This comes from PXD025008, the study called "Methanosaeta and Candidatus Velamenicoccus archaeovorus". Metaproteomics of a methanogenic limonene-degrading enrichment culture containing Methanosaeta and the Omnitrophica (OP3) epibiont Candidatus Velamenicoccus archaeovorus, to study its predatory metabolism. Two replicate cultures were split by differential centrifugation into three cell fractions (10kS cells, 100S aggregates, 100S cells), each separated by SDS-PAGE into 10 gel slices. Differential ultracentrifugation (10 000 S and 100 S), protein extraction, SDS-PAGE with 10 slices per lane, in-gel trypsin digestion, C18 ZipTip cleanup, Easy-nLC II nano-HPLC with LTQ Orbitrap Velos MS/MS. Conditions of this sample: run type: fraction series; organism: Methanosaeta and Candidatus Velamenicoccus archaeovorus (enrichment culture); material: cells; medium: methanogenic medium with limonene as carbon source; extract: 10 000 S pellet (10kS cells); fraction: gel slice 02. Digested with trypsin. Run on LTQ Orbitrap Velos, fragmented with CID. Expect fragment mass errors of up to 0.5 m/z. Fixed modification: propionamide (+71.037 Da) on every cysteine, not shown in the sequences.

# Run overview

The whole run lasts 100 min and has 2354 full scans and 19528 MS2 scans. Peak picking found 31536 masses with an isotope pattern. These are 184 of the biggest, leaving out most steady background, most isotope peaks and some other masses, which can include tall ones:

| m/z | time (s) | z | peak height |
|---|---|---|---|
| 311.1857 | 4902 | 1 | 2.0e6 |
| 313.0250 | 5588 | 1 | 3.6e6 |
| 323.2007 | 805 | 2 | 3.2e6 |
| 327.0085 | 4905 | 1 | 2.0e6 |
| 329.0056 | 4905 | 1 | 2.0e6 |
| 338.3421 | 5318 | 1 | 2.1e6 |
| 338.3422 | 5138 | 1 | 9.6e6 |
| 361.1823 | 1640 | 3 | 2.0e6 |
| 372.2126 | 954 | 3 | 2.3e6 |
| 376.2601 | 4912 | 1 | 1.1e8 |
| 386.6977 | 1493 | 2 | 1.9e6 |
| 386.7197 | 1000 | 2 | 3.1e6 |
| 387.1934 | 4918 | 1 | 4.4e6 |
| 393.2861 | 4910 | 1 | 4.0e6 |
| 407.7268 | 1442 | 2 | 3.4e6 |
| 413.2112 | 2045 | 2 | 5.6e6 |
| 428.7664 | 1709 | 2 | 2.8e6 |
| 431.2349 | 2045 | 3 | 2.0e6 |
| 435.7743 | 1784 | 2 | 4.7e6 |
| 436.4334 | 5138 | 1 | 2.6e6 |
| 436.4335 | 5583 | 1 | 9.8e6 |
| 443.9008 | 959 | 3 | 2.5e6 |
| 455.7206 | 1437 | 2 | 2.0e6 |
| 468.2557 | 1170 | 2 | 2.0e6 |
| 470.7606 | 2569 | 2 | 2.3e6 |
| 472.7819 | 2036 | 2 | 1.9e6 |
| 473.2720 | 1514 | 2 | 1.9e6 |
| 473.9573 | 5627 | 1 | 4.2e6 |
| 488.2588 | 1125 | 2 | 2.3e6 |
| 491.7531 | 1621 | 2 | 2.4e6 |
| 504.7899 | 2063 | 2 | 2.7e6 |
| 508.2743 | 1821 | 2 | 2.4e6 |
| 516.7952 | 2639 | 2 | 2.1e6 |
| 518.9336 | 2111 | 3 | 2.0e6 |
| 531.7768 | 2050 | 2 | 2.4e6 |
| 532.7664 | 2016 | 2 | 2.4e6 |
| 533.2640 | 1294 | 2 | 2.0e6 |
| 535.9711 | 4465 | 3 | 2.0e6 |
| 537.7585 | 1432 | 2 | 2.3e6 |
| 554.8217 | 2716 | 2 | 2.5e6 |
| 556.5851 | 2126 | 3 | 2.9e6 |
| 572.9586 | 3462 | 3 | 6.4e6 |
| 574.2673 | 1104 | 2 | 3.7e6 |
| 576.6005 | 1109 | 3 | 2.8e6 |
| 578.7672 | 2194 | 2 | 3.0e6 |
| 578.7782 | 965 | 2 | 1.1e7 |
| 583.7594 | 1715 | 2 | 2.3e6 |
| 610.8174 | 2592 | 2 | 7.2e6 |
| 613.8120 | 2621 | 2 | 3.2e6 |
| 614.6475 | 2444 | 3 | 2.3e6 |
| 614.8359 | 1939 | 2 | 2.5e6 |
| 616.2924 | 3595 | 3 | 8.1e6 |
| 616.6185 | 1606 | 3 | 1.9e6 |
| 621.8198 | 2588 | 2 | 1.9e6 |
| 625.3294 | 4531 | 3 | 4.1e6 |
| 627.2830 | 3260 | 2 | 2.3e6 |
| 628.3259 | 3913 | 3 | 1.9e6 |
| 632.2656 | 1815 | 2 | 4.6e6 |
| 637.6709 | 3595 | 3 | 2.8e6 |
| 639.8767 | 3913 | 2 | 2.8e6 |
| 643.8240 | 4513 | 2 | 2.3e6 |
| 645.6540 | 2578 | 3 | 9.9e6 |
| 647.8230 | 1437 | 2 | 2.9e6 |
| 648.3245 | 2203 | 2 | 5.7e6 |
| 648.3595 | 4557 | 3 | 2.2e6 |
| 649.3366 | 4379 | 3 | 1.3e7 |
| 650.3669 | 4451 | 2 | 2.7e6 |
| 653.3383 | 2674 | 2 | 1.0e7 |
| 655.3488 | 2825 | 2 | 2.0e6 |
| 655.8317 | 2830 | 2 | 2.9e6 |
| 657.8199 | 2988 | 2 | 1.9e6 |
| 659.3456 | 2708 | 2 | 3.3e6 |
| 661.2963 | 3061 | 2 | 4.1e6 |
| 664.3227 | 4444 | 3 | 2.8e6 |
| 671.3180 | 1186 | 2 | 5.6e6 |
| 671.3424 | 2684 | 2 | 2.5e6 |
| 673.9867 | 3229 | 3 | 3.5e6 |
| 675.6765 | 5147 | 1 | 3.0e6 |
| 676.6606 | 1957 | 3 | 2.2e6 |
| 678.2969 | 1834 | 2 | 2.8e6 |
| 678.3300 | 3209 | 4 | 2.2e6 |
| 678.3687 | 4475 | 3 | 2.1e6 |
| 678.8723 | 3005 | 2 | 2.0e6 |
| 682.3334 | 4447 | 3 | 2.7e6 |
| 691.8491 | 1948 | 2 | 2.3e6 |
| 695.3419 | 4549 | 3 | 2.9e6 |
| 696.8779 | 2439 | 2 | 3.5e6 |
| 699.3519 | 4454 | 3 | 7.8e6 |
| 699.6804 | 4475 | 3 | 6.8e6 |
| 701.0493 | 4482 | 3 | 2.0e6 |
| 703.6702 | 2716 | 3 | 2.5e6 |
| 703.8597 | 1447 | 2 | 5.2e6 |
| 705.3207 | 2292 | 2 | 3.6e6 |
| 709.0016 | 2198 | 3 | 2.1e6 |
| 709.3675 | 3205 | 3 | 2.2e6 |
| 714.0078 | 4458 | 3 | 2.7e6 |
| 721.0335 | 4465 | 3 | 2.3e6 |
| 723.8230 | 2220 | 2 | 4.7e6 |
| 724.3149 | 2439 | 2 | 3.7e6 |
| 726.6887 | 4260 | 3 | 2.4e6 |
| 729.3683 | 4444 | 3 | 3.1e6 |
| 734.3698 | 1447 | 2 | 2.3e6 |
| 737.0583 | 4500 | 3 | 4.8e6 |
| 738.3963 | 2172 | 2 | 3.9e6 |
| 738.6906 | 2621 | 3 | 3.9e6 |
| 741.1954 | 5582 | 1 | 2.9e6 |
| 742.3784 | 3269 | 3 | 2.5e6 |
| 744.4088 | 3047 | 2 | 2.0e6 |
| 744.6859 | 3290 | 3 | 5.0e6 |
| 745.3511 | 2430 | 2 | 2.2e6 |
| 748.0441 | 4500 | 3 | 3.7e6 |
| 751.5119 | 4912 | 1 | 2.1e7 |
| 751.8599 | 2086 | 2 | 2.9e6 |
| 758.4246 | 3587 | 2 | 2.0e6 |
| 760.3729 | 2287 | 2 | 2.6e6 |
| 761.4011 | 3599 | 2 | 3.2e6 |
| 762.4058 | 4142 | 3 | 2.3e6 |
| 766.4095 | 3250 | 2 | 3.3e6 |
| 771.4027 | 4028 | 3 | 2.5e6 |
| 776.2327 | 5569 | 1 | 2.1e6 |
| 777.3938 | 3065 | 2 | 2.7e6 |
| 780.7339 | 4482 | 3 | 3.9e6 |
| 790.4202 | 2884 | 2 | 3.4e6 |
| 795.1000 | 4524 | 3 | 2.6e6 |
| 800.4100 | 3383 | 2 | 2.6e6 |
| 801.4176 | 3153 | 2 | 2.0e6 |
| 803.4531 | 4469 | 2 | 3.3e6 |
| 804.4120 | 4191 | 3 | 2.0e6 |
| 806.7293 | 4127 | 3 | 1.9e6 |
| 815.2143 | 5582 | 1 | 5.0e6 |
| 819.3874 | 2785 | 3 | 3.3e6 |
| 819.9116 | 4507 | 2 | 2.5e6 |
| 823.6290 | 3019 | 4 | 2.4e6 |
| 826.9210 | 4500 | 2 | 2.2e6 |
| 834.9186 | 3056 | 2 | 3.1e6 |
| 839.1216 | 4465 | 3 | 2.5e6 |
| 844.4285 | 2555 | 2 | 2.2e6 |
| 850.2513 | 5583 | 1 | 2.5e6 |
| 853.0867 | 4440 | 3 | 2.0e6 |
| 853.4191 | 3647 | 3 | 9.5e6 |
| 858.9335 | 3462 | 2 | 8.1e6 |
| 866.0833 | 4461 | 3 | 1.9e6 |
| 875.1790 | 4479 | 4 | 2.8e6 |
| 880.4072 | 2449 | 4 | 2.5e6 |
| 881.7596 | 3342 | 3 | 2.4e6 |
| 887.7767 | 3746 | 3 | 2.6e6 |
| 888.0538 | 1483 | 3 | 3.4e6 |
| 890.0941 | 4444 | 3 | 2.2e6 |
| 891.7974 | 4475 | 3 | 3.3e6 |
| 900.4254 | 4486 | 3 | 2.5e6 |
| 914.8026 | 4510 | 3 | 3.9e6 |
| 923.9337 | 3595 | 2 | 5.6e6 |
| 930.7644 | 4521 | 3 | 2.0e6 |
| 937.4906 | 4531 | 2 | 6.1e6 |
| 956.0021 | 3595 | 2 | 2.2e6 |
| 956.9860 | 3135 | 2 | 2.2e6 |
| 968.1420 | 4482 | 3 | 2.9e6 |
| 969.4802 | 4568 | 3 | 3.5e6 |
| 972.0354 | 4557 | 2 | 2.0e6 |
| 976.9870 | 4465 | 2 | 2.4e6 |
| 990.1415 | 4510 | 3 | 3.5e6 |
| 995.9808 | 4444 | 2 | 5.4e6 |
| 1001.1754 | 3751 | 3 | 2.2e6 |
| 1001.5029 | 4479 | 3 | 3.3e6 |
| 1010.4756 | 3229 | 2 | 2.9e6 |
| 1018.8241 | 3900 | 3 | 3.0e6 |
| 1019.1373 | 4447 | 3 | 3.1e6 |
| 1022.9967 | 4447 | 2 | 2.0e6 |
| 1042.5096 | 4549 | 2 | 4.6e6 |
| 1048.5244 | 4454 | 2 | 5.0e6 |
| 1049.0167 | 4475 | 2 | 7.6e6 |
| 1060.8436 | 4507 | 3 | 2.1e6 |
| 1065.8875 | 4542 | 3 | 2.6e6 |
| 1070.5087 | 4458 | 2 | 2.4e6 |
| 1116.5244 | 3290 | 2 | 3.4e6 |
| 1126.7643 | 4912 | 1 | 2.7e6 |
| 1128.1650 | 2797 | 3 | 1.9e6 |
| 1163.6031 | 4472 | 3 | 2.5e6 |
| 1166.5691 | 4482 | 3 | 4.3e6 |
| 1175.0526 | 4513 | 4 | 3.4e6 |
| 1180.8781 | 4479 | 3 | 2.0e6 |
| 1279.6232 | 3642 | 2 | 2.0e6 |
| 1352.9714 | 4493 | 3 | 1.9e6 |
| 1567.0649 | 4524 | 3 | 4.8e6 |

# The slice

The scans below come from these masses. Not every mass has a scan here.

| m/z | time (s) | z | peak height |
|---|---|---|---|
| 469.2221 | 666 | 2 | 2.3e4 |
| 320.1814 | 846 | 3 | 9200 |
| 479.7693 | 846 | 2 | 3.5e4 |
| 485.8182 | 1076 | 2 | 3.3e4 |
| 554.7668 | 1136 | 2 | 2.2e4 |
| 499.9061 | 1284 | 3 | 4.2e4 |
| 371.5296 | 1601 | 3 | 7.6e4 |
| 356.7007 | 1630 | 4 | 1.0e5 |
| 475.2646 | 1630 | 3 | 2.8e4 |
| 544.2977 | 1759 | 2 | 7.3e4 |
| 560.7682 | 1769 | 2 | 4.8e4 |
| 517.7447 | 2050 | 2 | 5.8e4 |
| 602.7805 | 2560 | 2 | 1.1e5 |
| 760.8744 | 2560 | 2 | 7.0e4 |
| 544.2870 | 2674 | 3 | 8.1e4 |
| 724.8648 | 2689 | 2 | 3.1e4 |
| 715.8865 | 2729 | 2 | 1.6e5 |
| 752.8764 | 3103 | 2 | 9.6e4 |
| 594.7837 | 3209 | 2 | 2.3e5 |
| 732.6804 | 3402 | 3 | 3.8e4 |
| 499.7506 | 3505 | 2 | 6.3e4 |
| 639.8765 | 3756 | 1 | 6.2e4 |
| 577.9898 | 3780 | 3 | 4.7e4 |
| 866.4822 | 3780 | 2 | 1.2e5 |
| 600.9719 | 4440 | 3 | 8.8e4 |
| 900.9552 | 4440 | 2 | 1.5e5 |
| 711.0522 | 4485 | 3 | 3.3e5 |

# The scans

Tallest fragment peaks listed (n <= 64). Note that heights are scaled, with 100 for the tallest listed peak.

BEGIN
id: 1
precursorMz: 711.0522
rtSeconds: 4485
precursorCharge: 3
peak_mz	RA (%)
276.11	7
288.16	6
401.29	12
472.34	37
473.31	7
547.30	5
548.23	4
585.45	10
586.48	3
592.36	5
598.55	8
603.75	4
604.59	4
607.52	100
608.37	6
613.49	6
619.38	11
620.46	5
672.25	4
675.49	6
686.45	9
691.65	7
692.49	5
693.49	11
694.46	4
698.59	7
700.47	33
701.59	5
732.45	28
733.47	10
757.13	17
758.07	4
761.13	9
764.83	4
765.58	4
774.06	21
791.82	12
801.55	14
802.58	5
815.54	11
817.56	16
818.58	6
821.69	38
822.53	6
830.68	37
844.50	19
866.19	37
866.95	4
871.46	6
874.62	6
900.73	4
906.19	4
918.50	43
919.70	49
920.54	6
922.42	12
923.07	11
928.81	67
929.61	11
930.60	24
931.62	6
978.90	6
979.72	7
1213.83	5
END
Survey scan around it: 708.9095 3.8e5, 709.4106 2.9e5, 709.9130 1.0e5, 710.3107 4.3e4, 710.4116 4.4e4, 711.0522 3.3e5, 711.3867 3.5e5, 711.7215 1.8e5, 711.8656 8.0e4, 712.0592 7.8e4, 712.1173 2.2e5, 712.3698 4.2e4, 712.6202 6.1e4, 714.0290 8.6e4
Matched peaks: {"288.16": "y2", "401.29": "y3", "585.45": "y5", "686.45": "y6", "801.55": "y7", "930.60": "y8", "1213.83": "y11", "607.52": "y11++", "700.47": "y13++", "757.13": "y14++", "928.81": "y17++", "276.11": "b2", "619.38": "b5", "732.45": "b6", "918.50": "b8", "774.06": "b14++", "866.19": "b16++", "922.42": "b17++", "598.55": "y11-H2O++", "919.70": "y17-H2O++", "592.36": "b11-H2O++", "472.34": "y4 or b4", "821.69": "b15-H2O++ or y15-H2O++", "830.68": "y15++ or b15++", "586.48": "y5 M+1", "620.46": "b5 M+1", "733.47": "b6 M+1", "802.58": "y7 M+1", "931.62": "y8 M+1"}
Peptide candidates:
1. FQPVFIGEPSVEDTIAILR, probability 99%

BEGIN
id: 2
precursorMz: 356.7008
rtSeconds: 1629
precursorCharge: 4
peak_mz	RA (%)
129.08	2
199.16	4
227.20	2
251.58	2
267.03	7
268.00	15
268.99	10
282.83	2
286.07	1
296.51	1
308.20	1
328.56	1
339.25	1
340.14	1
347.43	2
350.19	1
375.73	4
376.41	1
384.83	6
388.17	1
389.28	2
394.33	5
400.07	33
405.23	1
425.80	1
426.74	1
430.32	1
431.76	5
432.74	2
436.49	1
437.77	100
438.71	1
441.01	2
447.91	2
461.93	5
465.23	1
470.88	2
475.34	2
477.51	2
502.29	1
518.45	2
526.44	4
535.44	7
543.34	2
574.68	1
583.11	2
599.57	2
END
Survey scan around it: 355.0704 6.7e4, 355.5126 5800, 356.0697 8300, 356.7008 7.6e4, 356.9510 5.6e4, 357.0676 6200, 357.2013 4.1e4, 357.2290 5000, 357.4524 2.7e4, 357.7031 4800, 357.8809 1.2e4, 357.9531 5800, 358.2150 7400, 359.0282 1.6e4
Matched peaks: {"389.28": "y3", "535.44": "y9++", "400.07": "y10+++", "437.77": "y11+++", "375.73": "y6-H2O++", "526.44": "y9-H2O++", "199.16": "a2"}
Peptide candidates:
1. LLKEGDEHLIEK, probability 99%

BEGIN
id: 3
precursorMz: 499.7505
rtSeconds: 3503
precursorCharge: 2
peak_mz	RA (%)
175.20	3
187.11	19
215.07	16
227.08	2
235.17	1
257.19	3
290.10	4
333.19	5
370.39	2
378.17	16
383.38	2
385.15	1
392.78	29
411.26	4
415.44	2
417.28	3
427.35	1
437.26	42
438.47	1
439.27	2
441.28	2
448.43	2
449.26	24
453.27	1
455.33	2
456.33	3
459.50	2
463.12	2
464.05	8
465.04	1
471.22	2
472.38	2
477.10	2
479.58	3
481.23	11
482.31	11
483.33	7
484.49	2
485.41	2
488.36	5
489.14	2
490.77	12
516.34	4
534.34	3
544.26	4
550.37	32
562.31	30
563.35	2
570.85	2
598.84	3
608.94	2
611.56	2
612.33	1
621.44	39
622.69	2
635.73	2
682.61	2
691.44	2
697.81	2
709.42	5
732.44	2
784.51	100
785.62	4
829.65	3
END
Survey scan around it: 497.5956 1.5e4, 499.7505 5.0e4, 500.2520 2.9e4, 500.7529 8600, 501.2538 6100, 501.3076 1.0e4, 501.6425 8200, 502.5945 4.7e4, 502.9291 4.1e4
Matched peaks: {"175.20": "y1", "290.10": "y2", "437.26": "y3", "550.37": "y4", "621.44": "y5", "784.51": "y6", "392.78": "y6++", "215.07": "b2", "378.17": "b3", "449.26": "b4", "562.31": "b5", "709.42": "b6", "544.26": "b5-H2O", "691.44": "b6-H2O", "187.11": "a2", "534.34": "a5", "490.77": "prec-H2O++", "563.35": "b5 M+1", "785.62": "y6 M+1"}
Peptide candidates:
1. DVYALFDR, probability 99%

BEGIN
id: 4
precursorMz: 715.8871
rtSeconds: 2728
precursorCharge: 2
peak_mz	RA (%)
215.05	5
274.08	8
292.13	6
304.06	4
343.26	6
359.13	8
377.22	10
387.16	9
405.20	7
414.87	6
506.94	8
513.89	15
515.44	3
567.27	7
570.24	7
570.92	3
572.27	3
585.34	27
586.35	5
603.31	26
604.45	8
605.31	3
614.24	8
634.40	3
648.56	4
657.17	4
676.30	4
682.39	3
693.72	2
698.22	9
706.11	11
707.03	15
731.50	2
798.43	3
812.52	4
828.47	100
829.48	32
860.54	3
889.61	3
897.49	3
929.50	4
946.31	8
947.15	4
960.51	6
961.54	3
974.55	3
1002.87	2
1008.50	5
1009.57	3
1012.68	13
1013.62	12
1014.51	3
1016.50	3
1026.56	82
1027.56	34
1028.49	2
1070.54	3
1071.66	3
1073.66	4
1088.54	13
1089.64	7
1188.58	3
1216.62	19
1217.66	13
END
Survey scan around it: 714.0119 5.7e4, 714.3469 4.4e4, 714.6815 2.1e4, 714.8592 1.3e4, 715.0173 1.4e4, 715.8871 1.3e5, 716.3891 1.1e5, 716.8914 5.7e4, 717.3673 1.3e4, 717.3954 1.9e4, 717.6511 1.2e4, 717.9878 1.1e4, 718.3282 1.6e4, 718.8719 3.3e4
Matched peaks: {"215.05": "y2", "343.26": "y3", "634.40": "y5", "731.50": "y6", "828.47": "y7", "414.87": "y7++", "929.50": "y8", "1026.56": "y9", "513.89": "y9++", "614.24": "y11++", "292.13": "b3", "405.20": "b4", "603.31": "b6", "960.51": "b9", "1088.54": "b10", "1216.62": "b11", "1008.50": "y9-H2O", "274.08": "b3-H2O", "387.16": "b4-H2O", "585.34": "b6-H2O", "682.39": "b7-H2O", "1070.54": "b10-H2O", "377.22": "a4", "707.03": "prec-H2O++", "586.35": "b6-H2O M+1", "604.45": "b6 M+1", "829.48": "y7 M+1", "961.54": "b9 M+1", "1027.56": "y9 M+1", "1089.64": "b10 M+1", "1217.66": "b11 M+1"}
Peptide candidates:
1. FGSLPTPPYQKPV, probability 99%

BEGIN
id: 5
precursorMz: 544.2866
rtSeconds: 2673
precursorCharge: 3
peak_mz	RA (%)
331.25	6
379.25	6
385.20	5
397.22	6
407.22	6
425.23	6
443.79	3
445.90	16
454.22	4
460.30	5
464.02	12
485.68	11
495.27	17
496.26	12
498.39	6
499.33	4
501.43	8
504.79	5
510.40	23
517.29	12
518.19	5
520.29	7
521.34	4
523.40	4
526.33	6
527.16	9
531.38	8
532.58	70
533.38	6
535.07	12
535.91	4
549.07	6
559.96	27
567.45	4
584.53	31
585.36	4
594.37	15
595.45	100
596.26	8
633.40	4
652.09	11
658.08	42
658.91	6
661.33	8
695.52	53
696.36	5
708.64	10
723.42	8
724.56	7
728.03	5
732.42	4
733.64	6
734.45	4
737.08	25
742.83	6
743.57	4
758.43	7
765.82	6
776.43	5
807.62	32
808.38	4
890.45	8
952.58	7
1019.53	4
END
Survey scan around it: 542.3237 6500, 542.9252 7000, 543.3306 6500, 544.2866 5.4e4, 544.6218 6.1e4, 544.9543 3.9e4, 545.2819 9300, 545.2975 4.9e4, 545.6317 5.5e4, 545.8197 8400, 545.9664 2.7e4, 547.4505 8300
Matched peaks: {"385.20": "y3", "498.39": "y4", "661.33": "y5", "776.43": "y6", "890.45": "y7", "445.90": "y7++", "1019.53": "y8", "510.40": "y8++", "559.96": "y9++", "595.45": "y10++", "652.09": "y11++", "695.52": "y12++", "464.02": "y12+++", "485.68": "b9++", "758.43": "y6-H2O", "501.43": "y8-H2O++", "425.23": "b4-NH3", "495.27": "b5-H2O", "594.37": "b6-H2O"}
Peptide candidates:
1. QLSIAVENDYLTHK, probability 99%

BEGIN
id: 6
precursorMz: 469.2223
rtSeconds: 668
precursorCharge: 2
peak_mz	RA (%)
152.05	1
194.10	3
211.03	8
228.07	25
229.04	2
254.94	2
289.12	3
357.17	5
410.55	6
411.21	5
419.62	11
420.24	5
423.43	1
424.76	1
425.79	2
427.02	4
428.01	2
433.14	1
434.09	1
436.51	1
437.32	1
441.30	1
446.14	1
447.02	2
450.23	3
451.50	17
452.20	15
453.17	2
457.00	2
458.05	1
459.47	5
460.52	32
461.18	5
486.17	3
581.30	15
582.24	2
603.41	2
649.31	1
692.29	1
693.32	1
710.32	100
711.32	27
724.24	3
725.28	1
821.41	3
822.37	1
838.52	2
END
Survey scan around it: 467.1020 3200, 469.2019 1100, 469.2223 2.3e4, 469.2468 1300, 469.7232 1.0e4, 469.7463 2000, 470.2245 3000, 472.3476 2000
Matched peaks: {"289.12": "y2", "452.20": "y3", "581.30": "y4", "710.32": "y5", "419.62": "y6++", "228.07": "b2", "357.17": "b3", "486.17": "b4", "821.41": "y6-NH3", "211.03": "b2-NH3", "460.52": "prec-H2O++", "453.17": "y3 M+1", "582.24": "y4 M+1", "711.32": "y5 M+1", "822.37": "y6-NH3 M+1"}
Peptide candidates:
1. VQEEYNR, probability 99%

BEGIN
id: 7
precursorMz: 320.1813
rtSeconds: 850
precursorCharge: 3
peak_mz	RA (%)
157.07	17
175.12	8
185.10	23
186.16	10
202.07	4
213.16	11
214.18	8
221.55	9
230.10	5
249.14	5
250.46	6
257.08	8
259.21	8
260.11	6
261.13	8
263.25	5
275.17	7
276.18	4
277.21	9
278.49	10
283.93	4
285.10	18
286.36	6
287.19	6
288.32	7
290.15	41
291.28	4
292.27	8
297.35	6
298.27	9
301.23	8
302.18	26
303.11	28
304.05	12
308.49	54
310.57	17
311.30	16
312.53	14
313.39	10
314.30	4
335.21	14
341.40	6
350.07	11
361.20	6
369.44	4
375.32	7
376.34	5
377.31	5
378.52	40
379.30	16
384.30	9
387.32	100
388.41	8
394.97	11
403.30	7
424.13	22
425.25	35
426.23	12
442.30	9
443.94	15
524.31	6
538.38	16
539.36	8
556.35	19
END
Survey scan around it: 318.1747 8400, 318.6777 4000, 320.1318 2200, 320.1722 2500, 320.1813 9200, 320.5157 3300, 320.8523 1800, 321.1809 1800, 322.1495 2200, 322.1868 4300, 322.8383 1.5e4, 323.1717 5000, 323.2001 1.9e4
Matched peaks: {"175.12": "y1", "290.15": "y2", "403.30": "y3", "442.30": "b4", "221.55": "b4++", "556.35": "b5", "335.21": "b6++", "157.07": "y1-H2O or b3++"}
Peptide candidates:
1. KALENIDR, probability 90%

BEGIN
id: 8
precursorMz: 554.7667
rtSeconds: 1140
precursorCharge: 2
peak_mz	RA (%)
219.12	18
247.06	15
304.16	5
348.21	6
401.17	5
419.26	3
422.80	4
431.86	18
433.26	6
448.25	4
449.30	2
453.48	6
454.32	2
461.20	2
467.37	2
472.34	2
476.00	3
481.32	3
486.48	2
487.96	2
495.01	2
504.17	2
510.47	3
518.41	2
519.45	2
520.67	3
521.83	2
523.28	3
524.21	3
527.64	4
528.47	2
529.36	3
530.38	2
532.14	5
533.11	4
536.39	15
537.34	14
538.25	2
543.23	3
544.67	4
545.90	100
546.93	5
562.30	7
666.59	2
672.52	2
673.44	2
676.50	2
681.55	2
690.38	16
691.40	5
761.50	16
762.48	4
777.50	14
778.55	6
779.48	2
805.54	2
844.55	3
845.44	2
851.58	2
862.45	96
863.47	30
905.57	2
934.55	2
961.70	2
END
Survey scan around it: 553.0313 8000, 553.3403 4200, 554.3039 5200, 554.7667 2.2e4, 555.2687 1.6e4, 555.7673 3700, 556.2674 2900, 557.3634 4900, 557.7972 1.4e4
Matched peaks: {"304.16": "y2", "433.26": "y3", "562.30": "y4", "690.38": "y5", "761.50": "y6", "862.45": "y7", "431.86": "y7++", "481.32": "y8++", "247.06": "b2", "348.21": "b3", "419.26": "b4", "401.17": "b4-H2O", "529.36": "b5-H2O", "219.12": "a2", "777.50": "a7", "545.90": "prec-H2O++", "691.40": "y5 M+1", "762.48": "y6 M+1", "863.47": "y7 M+1"}
Peptide candidates:
1. FVTAQEEER, probability 99%

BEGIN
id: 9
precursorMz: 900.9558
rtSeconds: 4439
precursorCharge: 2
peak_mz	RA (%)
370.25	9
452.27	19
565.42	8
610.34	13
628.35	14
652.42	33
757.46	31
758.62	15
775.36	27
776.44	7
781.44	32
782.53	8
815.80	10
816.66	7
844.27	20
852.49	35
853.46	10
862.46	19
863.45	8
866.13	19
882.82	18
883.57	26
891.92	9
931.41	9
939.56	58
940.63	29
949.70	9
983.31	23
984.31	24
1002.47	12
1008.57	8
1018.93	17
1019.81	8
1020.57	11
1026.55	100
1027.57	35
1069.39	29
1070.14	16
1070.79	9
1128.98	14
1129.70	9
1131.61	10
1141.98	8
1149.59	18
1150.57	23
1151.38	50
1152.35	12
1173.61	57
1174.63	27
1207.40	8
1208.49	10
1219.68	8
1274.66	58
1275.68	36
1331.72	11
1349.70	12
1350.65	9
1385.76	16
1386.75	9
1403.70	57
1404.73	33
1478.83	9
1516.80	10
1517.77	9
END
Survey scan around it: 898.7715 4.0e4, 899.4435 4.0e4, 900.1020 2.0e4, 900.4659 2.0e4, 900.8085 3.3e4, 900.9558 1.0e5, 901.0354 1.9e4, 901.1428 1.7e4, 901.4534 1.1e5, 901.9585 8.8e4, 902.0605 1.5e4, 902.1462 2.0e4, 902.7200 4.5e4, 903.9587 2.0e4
Matched peaks: {"452.27": "y4", "565.42": "y5", "652.42": "y6", "781.44": "y7", "852.49": "y8", "939.56": "y9", "1026.55": "y10", "1173.61": "y11", "1274.66": "y12", "1403.70": "y13", "1516.80": "y14", "628.35": "b7", "775.36": "b8", "862.46": "b9", "1020.57": "b11", "1149.59": "b12", "1349.70": "b14", "1008.57": "y10-H2O", "610.34": "b7-H2O", "757.46": "b8-H2O", "931.41": "b10-H2O", "1002.47": "b11-H2O", "1131.61": "b12-H2O", "1331.72": "b14-H2O", "1478.83": "b15-H2O", "370.25": "a5", "891.92": "prec-H2O++", "758.62": "b8-H2O M+1", "776.44": "b8 M+1", "782.53": "y7 M+1", "853.46": "y8 M+1", "863.45": "b9 M+1", "940.63": "y9 M+1", "1027.57": "y10 M+1", "1174.63": "y11 M+1", "1275.68": "y12 M+1", "1350.65": "b14 M+1", "1404.73": "y13 M+1", "1517.77": "y14 M+1"}
Peptide candidates:
1. GGGLIETFSSAESIFGTK, probability 99%

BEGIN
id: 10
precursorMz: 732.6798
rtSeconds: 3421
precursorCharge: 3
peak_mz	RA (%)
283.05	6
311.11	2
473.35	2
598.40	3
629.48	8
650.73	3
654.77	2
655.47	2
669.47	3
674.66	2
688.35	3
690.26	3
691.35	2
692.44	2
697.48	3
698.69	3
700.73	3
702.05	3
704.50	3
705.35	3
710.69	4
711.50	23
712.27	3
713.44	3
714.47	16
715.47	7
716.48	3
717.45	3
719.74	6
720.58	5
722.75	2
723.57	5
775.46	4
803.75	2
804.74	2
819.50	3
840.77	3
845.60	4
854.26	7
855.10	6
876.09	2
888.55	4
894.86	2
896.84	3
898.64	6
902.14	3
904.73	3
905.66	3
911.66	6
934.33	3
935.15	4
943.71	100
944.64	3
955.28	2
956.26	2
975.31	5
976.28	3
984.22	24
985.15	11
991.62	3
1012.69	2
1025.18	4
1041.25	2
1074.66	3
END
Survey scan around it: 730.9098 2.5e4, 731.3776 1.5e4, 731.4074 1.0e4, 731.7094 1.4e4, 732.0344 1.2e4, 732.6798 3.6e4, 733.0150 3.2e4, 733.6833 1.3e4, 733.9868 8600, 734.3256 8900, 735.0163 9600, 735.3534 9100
Matched peaks: {"775.46": "y7", "888.55": "y8", "714.47": "y13++", "943.71": "y17++", "311.11": "b2", "711.50": "b12++"}
Peptide candidates:
1. M[Oxidation]YPVM[Oxidation]DSSHDIINSLNSLK, probability 80%

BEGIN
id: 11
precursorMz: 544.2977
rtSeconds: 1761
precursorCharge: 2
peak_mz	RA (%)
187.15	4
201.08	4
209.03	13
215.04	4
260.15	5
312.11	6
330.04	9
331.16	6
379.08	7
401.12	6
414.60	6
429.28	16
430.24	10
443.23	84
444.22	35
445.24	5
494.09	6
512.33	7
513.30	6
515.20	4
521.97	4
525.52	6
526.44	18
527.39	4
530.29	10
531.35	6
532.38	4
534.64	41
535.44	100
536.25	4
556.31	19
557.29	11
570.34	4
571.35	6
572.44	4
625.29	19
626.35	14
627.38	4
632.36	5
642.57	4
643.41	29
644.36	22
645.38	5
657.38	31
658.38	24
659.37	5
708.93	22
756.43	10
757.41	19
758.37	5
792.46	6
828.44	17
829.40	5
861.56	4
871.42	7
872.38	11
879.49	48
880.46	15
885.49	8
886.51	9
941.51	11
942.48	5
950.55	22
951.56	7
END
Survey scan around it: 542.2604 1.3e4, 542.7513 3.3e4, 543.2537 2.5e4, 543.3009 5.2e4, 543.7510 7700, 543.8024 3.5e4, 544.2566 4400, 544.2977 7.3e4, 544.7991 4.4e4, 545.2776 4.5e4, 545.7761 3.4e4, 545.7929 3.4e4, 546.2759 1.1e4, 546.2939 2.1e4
Matched peaks: {"260.15": "y2", "792.46": "y7", "879.49": "y8", "950.55": "y9", "209.03": "b2", "757.41": "b7", "828.44": "b8", "941.51": "b9", "861.56": "y8-H2O", "535.44": "prec-H2O++", "758.37": "b7 M+1", "829.40": "b8 M+1", "880.46": "y8 M+1", "942.48": "b9 M+1", "951.56": "y9 M+1"}
Peptide candidates:
1. HASNSFLALK, probability 98%

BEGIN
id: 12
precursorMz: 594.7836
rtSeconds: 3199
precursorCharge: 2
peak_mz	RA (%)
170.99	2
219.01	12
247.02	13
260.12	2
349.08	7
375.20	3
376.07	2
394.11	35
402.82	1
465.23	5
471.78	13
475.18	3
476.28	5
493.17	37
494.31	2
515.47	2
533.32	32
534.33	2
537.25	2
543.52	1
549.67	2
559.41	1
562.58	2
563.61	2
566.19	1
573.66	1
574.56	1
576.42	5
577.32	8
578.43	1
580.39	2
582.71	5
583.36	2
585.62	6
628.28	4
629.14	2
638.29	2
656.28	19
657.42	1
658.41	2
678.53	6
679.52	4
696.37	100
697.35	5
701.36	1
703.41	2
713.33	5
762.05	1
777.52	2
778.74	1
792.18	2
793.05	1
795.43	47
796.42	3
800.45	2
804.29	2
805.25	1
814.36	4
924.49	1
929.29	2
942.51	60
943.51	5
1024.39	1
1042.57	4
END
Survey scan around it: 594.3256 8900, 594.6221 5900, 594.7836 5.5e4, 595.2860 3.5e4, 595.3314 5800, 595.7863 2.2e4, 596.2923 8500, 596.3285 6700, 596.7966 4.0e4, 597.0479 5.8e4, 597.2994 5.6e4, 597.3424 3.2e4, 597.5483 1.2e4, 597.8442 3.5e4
Matched peaks: {"375.20": "y3", "476.28": "y4", "533.32": "y5", "696.37": "y6", "795.43": "y7", "942.51": "y8", "471.78": "y8++", "537.25": "y9++", "247.02": "b2", "394.11": "b3", "493.17": "b4", "656.28": "b5", "713.33": "b6", "814.36": "b7", "929.29": "b8", "1042.57": "b9", "777.52": "y7-H2O", "475.18": "b4-H2O", "219.01": "a2", "465.23": "a4", "628.28": "a5", "494.31": "b4 M+1", "534.33": "y5 M+1", "657.42": "b5 M+1", "697.35": "y6 M+1", "943.51": "y8 M+1"}
Peptide candidates:
1. DMFVYGTDLK, probability 99%

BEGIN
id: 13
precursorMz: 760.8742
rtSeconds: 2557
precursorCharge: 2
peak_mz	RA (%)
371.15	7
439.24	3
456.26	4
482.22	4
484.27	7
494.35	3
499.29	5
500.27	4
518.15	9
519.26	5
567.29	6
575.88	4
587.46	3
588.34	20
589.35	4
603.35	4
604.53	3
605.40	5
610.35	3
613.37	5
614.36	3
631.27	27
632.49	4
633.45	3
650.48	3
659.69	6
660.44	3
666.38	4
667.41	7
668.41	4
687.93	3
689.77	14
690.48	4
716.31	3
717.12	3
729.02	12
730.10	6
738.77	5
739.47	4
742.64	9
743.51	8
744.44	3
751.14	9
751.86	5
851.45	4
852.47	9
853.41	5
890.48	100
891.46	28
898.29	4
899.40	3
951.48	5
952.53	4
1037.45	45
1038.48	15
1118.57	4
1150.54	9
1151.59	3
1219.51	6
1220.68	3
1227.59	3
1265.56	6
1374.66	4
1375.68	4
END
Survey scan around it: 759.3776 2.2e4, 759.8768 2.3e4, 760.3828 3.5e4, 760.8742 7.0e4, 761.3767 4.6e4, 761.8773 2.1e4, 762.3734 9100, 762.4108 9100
Matched peaks: {"494.35": "y4", "890.48": "y8", "1037.45": "y9", "1150.54": "y10", "575.88": "y10++", "1265.56": "y11", "689.77": "y12++", "371.15": "b4", "484.27": "b5", "631.27": "b6", "1227.59": "b12", "1374.66": "b13", "613.37": "b6-H2O", "456.26": "a5", "603.35": "a6", "751.86": "prec-H2O++", "891.46": "y8 M+1", "1038.48": "y9 M+1", "1151.59": "y10 M+1", "1375.68": "b13 M+1"}
Peptide candidates:
1. AALDIM[Oxidation]PNNAEAFK, probability 99%

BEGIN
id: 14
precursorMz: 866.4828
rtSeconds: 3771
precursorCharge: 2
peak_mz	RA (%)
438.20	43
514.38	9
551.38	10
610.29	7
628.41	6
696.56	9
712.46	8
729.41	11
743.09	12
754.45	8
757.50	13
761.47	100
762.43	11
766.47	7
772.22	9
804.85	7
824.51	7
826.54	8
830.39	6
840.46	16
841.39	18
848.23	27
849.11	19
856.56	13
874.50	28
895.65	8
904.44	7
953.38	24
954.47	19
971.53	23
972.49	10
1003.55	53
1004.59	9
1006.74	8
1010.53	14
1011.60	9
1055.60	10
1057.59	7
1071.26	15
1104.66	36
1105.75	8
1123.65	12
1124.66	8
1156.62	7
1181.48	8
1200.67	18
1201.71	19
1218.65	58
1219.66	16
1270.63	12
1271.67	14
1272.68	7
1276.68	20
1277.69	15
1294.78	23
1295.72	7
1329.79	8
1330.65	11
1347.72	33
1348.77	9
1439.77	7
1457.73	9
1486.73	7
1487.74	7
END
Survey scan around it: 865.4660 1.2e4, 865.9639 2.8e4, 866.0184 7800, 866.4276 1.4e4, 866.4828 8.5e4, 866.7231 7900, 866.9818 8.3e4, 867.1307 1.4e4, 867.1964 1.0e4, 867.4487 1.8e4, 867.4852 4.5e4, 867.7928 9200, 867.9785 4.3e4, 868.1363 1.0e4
Matched peaks: {"438.20": "y4", "551.38": "y5", "761.47": "y7", "874.50": "y8", "1003.55": "y9", "1104.66": "y10", "1218.65": "y11", "1347.72": "y12", "766.47": "y14++", "514.38": "b5", "628.41": "b6", "729.41": "b7", "971.53": "b9", "1294.78": "b12", "1457.73": "b13", "856.56": "y8-H2O", "1200.67": "y11-H2O", "1329.79": "y12-H2O", "1330.65": "y12-NH3", "610.29": "b6-H2O", "712.46": "b7-NH3", "840.46": "b8-H2O", "841.39": "b8-NH3", "1276.68": "b12-H2O", "1439.77": "b13-H2O", "830.39": "a8", "762.43": "y7 M+1", "972.49": "b9 M+1", "1004.59": "y9 M+1", "1105.75": "y10 M+1", "1219.66": "y11 M+1", "1295.72": "b12 M+1", "1348.77": "y12 M+1"}
Peptide candidates:
1. LSALENTELPLIYAGK, probability 99%

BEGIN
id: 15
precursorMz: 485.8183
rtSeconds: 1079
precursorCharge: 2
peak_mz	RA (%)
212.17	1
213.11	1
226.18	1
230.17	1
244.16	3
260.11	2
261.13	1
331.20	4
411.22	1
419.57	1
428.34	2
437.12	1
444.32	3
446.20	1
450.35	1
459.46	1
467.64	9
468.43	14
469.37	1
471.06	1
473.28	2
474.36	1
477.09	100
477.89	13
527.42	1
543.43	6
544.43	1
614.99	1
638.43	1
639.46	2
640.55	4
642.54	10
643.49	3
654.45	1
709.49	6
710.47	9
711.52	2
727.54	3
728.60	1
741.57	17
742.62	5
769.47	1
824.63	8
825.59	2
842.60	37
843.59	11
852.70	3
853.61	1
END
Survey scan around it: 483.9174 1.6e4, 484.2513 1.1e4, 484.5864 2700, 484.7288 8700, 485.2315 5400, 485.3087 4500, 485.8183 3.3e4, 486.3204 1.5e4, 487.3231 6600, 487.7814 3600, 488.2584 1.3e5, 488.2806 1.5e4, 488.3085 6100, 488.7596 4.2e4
Matched peaks: {"244.16": "y2", "331.20": "y3", "444.32": "y4", "543.43": "y5", "642.54": "y6", "741.57": "y7", "842.60": "y8", "428.34": "b4", "640.55": "b6", "727.54": "b7", "709.49": "b7-H2O", "710.47": "b7-NH3", "477.09": "prec-H2O++", "544.43": "y5 M+1", "643.49": "y6 M+1", "711.52": "b7-NH3 M+1", "728.60": "b7 M+1", "742.62": "y7 M+1", "843.59": "y8 M+1"}
Peptide candidates:
1. KTVVVLSPK, probability 99%

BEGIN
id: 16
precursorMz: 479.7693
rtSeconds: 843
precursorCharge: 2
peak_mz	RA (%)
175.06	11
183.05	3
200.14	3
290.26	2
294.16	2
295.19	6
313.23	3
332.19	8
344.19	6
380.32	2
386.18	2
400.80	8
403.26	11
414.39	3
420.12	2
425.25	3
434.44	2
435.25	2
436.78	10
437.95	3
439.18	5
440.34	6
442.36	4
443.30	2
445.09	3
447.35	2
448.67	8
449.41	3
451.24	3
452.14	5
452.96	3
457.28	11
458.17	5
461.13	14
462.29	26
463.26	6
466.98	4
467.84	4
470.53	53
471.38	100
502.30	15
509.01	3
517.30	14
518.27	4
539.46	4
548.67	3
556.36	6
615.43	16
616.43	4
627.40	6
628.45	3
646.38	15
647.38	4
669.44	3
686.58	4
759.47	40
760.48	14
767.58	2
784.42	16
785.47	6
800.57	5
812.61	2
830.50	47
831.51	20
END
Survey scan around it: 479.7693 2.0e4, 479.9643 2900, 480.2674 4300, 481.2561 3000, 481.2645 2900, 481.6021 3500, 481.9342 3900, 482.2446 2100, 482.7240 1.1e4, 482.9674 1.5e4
Same neutral mass as scan 7, in a different charge state and at about the same time. Shared peaks include that scan's b4, b5, y1, y2 and y3.
Matched peaks: {"175.06": "y1", "290.26": "y2", "403.26": "y3", "517.30": "y4", "646.38": "y5", "759.47": "y6", "830.50": "y7", "200.14": "b2", "313.23": "b3", "442.36": "b4", "556.36": "b5", "669.44": "b6", "784.42": "b7", "183.05": "b2-NH3", "295.19": "b3-H2O", "425.25": "b4-NH3", "470.53": "prec-H2O++", "518.27": "y4 M+1", "647.38": "y5 M+1", "760.48": "y6 M+1", "785.47": "b7 M+1", "831.51": "y7 M+1"}
Peptide candidates:
1. KALENIDR, probability 99%

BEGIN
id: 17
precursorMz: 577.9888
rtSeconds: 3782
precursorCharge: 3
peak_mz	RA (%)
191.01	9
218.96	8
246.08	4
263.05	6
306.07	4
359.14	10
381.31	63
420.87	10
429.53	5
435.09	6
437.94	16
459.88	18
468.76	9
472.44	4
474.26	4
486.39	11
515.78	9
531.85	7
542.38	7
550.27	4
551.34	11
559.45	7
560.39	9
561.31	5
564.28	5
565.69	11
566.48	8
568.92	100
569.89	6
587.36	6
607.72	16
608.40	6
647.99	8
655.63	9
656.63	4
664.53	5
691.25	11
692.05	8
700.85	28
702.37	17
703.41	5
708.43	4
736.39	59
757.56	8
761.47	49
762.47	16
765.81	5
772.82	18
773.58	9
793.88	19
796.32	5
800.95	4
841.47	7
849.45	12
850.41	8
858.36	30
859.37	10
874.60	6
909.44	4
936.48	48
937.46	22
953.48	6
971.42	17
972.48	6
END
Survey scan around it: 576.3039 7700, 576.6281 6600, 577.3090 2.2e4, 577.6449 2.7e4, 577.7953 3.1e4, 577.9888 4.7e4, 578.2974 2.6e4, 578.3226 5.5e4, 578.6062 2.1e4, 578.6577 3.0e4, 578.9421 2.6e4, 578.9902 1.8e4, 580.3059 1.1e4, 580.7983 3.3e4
The same neutral mass as scan 14, in a different charge state and at about the same time. The peaks in common include that scan's b9, y5, y7 and y8.
Matched peaks: {"551.34": "y5", "664.53": "y6", "761.47": "y7", "381.31": "y7++", "874.60": "y8", "858.36": "b8", "971.42": "b9", "486.39": "b9++", "647.99": "b12++", "793.88": "b15++", "757.56": "y14-H2O++", "420.87": "b8-H2O++", "953.48": "b9-H2O", "437.94": "y8++ or y4", "762.47": "y7 M+1", "859.37": "b8 M+1", "972.48": "b9 M+1"}
Peptide candidates:
1. LSALENTELPLIYAGK, probability 90%

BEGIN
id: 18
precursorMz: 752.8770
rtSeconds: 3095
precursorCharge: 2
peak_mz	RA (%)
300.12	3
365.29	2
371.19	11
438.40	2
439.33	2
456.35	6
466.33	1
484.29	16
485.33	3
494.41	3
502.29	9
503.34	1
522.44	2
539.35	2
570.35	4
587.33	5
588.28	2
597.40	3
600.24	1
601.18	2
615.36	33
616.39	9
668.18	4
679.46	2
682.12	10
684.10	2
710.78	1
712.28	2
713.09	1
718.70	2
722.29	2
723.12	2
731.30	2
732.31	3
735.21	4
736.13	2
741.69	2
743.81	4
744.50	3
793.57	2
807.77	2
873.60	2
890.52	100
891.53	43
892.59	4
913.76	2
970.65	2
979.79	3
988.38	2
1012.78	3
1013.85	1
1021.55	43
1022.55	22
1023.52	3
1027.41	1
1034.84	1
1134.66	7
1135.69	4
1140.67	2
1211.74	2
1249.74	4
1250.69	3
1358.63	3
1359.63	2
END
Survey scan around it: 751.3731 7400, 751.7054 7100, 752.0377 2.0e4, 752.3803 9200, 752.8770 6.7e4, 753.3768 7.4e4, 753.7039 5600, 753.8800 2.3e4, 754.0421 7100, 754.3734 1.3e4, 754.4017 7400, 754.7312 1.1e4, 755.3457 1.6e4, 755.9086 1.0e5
Compared with scan 13, the neutral mass is about 15.99 Da lighter. Recurring here: scan 13's b4, b5, y4 and y8. Moved by the same mass: that scan's b6 to 615.36, b13 to 1358.63, y9 to 1021.55, y10 to 1134.66, y11 to 1249.74.
Matched peaks: {"365.29": "y3", "494.41": "y4", "890.52": "y8", "1021.55": "y9", "1134.66": "y10", "1249.74": "y11", "682.12": "y12++", "371.19": "b4", "484.29": "b5", "615.36": "b6", "1140.67": "b11", "1358.63": "b13", "502.29": "y9-H2O++", "466.33": "b5-H2O", "597.40": "b6-H2O", "456.35": "a5", "587.33": "a6", "485.33": "b5 M+1", "616.39": "b6 M+1", "891.53": "y8 M+1", "1022.55": "y9 M+1", "1135.69": "y10 M+1", "1250.69": "y11 M+1", "1359.63": "b13 M+1"}
Peptide candidates:
1. AALDIMPNNAEAFK, probability 99%

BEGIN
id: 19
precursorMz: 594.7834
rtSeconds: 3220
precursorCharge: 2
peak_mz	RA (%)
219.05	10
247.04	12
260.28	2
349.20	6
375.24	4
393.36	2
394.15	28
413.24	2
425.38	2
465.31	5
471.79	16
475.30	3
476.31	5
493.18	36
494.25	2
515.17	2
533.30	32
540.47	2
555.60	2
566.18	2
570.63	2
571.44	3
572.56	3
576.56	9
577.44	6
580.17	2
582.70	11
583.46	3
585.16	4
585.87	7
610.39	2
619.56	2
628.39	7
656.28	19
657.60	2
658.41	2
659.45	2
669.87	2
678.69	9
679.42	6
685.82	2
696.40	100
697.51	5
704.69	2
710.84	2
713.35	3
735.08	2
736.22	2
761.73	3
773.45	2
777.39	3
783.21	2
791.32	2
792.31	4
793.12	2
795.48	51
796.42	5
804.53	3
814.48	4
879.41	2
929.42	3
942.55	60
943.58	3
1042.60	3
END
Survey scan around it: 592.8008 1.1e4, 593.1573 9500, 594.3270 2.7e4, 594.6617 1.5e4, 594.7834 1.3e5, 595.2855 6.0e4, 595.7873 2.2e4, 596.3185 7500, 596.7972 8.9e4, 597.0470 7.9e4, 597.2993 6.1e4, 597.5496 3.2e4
Same precursor as scan 12 and at about the same time. Recurring here: that scan's b9, y3, y4, y5, y6, y7, y8 and y8++.
Matched peaks: {"260.28": "y2", "375.24": "y3", "476.31": "y4", "533.30": "y5", "696.40": "y6", "795.48": "y7", "942.55": "y8", "471.79": "y8++", "247.04": "b2", "394.15": "b3", "493.18": "b4", "656.28": "b5", "713.35": "b6", "814.48": "b7", "929.42": "b8", "1042.60": "b9", "679.42": "y6-NH3", "777.39": "y7-H2O", "475.30": "b4-H2O", "219.05": "a2", "465.31": "a4", "585.87": "prec-H2O++", "494.25": "b4 M+1", "697.51": "y6 M+1", "943.58": "y8 M+1"}
Peptide candidates:
1. DMFVYGTDLK, probability 99%

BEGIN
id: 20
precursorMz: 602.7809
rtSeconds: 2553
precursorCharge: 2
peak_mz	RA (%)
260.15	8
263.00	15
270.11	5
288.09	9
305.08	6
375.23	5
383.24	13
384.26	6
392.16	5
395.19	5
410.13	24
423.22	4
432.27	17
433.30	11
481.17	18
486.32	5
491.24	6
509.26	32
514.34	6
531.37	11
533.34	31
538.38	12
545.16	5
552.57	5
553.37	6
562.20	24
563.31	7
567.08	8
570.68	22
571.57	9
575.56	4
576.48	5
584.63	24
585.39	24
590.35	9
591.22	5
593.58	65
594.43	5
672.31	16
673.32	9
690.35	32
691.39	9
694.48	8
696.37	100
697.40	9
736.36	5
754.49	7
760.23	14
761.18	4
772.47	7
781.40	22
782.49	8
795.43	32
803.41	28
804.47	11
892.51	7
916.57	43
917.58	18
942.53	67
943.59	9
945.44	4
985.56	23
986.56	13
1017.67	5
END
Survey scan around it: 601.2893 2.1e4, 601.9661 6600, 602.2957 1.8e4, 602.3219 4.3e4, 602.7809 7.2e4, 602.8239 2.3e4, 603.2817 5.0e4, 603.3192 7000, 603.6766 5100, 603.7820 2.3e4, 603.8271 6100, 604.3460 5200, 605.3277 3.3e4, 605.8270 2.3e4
Relative to scan 12, the neutral mass is about 15.99 Da heavier. Shared peaks include that scan's y3, y5, y6, y7 and y8. Moved by the same mass: that scan's b2 to 263.00, b3 to 410.13, b4 to 509.26, b5 to 672.31, b8 to 945.44.
Matched peaks: {"260.15": "y2", "375.23": "y3", "533.34": "y5", "696.37": "y6", "795.43": "y7", "942.53": "y8", "263.00": "b2", "410.13": "b3", "509.26": "b4", "672.31": "b5", "945.44": "b8", "392.16": "b3-H2O", "491.24": "b4-H2O", "481.17": "a4", "593.58": "prec-H2O++", "673.32": "b5 M+1", "697.40": "y6 M+1", "943.59": "y8 M+1"}
Peptide candidates:
1. DM[Oxidation]FVYGTDLK, probability 99%

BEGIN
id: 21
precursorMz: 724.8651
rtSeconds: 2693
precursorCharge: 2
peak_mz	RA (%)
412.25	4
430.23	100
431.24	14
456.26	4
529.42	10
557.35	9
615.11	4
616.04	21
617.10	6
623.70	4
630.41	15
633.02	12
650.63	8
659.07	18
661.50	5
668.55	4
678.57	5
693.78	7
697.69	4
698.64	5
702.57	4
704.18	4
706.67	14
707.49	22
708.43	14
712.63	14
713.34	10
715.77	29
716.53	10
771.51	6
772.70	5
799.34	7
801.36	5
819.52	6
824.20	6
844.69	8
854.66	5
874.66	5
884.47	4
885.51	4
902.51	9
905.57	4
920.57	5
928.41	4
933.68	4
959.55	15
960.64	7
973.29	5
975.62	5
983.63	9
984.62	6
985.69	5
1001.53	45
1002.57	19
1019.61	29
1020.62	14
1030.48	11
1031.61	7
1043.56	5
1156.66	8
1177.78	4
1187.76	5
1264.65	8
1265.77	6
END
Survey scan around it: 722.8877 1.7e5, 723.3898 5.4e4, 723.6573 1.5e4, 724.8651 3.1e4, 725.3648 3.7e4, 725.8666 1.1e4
Matched peaks: {"430.23": "y4", "529.42": "y5", "630.41": "y6", "959.55": "y9", "1030.48": "y10", "1177.78": "y11", "1264.65": "y12", "633.02": "y12++", "819.52": "b8", "920.57": "b9", "1019.61": "b10", "1187.76": "b12", "412.25": "y4-H2O", "801.36": "b8-H2O", "902.51": "b9-H2O", "1001.53": "b10-H2O", "715.77": "prec-H2O++", "431.24": "y4 M+1", "960.64": "y9 M+1", "1002.57": "b10-H2O M+1", "1020.62": "b10 M+1", "1031.61": "y10 M+1", "1265.77": "y12 M+1"}
Peptide candidates:
1. IASFADDVTVPADK, probability 99%

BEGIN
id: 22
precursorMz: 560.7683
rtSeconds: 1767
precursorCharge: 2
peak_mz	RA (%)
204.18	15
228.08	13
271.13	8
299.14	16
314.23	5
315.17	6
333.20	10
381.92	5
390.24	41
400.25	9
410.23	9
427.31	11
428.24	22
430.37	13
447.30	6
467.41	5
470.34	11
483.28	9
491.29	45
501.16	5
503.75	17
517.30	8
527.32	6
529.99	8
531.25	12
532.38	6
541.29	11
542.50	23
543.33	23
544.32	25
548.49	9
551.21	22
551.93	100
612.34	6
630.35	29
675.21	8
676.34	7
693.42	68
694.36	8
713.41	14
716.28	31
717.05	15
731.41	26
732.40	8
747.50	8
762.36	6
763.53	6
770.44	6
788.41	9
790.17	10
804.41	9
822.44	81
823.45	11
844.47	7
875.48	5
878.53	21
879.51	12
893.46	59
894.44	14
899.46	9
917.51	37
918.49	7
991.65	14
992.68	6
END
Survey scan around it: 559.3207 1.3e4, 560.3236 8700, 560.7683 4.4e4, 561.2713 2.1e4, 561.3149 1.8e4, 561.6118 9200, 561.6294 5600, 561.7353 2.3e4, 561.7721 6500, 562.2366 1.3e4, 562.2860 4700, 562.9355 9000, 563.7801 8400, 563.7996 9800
Matched peaks: {"204.18": "y2", "333.20": "y3", "390.24": "y4", "491.29": "y5", "693.42": "y7", "822.44": "y8", "893.46": "y9", "447.30": "y9++", "503.75": "y10++", "228.08": "b3", "299.14": "b4", "428.24": "b5", "630.35": "b7", "731.41": "b8", "788.41": "b9", "917.51": "b10", "315.17": "y3-H2O", "544.32": "y6-H2O", "804.41": "y8-H2O", "875.48": "y9-H2O", "410.23": "b5-H2O", "541.29": "b6-H2O", "612.34": "b7-H2O", "713.41": "b8-H2O", "770.44": "b9-H2O", "899.46": "b10-H2O", "271.13": "a4", "400.25": "a5", "551.93": "prec-H2O++", "694.36": "y7 M+1", "732.40": "b8 M+1", "823.45": "y8 M+1", "894.44": "y9 M+1", "918.49": "b10 M+1"}
Peptide candidates:
1. GGIAEMATGEGK, probability 99%

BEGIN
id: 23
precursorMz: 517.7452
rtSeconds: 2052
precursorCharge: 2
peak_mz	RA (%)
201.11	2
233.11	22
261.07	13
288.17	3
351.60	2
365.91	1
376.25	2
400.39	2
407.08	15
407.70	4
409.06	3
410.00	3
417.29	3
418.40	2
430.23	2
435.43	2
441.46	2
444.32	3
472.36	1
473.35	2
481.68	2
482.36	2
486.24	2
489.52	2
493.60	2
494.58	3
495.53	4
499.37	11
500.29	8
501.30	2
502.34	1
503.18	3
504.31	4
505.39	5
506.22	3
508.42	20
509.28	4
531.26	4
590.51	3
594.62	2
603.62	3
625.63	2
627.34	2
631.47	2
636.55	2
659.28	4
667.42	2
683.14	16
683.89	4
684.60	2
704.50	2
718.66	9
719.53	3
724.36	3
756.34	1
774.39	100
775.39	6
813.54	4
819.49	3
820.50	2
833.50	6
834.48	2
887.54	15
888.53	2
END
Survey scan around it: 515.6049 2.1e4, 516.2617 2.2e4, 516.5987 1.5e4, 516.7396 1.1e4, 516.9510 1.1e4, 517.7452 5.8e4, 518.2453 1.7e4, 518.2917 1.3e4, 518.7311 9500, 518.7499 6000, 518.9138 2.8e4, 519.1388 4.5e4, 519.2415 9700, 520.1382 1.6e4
Matched peaks: {"531.26": "y4", "659.28": "y5", "774.39": "y6", "261.07": "b2", "504.31": "b4", "724.36": "b6", "233.11": "a2", "887.54": "y7 or b7", "775.39": "y6 M+1"}
Peptide candidates:
1. FIDKYGYE, probability 99%

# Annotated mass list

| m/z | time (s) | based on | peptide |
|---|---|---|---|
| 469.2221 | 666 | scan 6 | VQEEYNR |
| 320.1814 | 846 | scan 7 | KALENIDR |
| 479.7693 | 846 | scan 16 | KALENIDR |
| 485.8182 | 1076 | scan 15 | KTVVVLSPK |
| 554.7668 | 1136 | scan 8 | FVTAQEEER |
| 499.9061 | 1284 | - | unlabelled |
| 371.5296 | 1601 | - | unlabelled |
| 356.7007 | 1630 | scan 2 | LLKEGDEHLIEK |
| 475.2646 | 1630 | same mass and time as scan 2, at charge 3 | LLKEGDEHLIEK |
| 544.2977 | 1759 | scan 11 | HASNSFLALK |
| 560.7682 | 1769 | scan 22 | GGIAEMATGEGK |
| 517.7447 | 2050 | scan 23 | FIDKYGYE |
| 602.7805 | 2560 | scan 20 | DM[Oxidation]FVYGTDLK |
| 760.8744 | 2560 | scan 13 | AALDIM[Oxidation]PNNAEAFK |
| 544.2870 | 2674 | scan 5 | QLSIAVENDYLTHK |
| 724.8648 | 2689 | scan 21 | IASFADDVTVPADK |
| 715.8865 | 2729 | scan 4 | FGSLPTPPYQKPV |
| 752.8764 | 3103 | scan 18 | AALDIMPNNAEAFK |
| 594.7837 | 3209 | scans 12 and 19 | DMFVYGTDLK |
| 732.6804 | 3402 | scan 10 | M[Oxidation]YPVM[Oxidation]DSSHDIINSLNSLK (uncertain) |
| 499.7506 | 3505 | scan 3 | DVYALFDR |
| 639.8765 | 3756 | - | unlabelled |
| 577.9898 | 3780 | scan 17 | LSALENTELPLIYAGK |
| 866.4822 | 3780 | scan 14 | LSALENTELPLIYAGK |
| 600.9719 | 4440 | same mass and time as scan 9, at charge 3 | GGGLIETFSSAESIFGTK |
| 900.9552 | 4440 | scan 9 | GGGLIETFSSAESIFGTK |
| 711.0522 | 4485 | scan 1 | FQPVFIGEPSVEDTIAILR |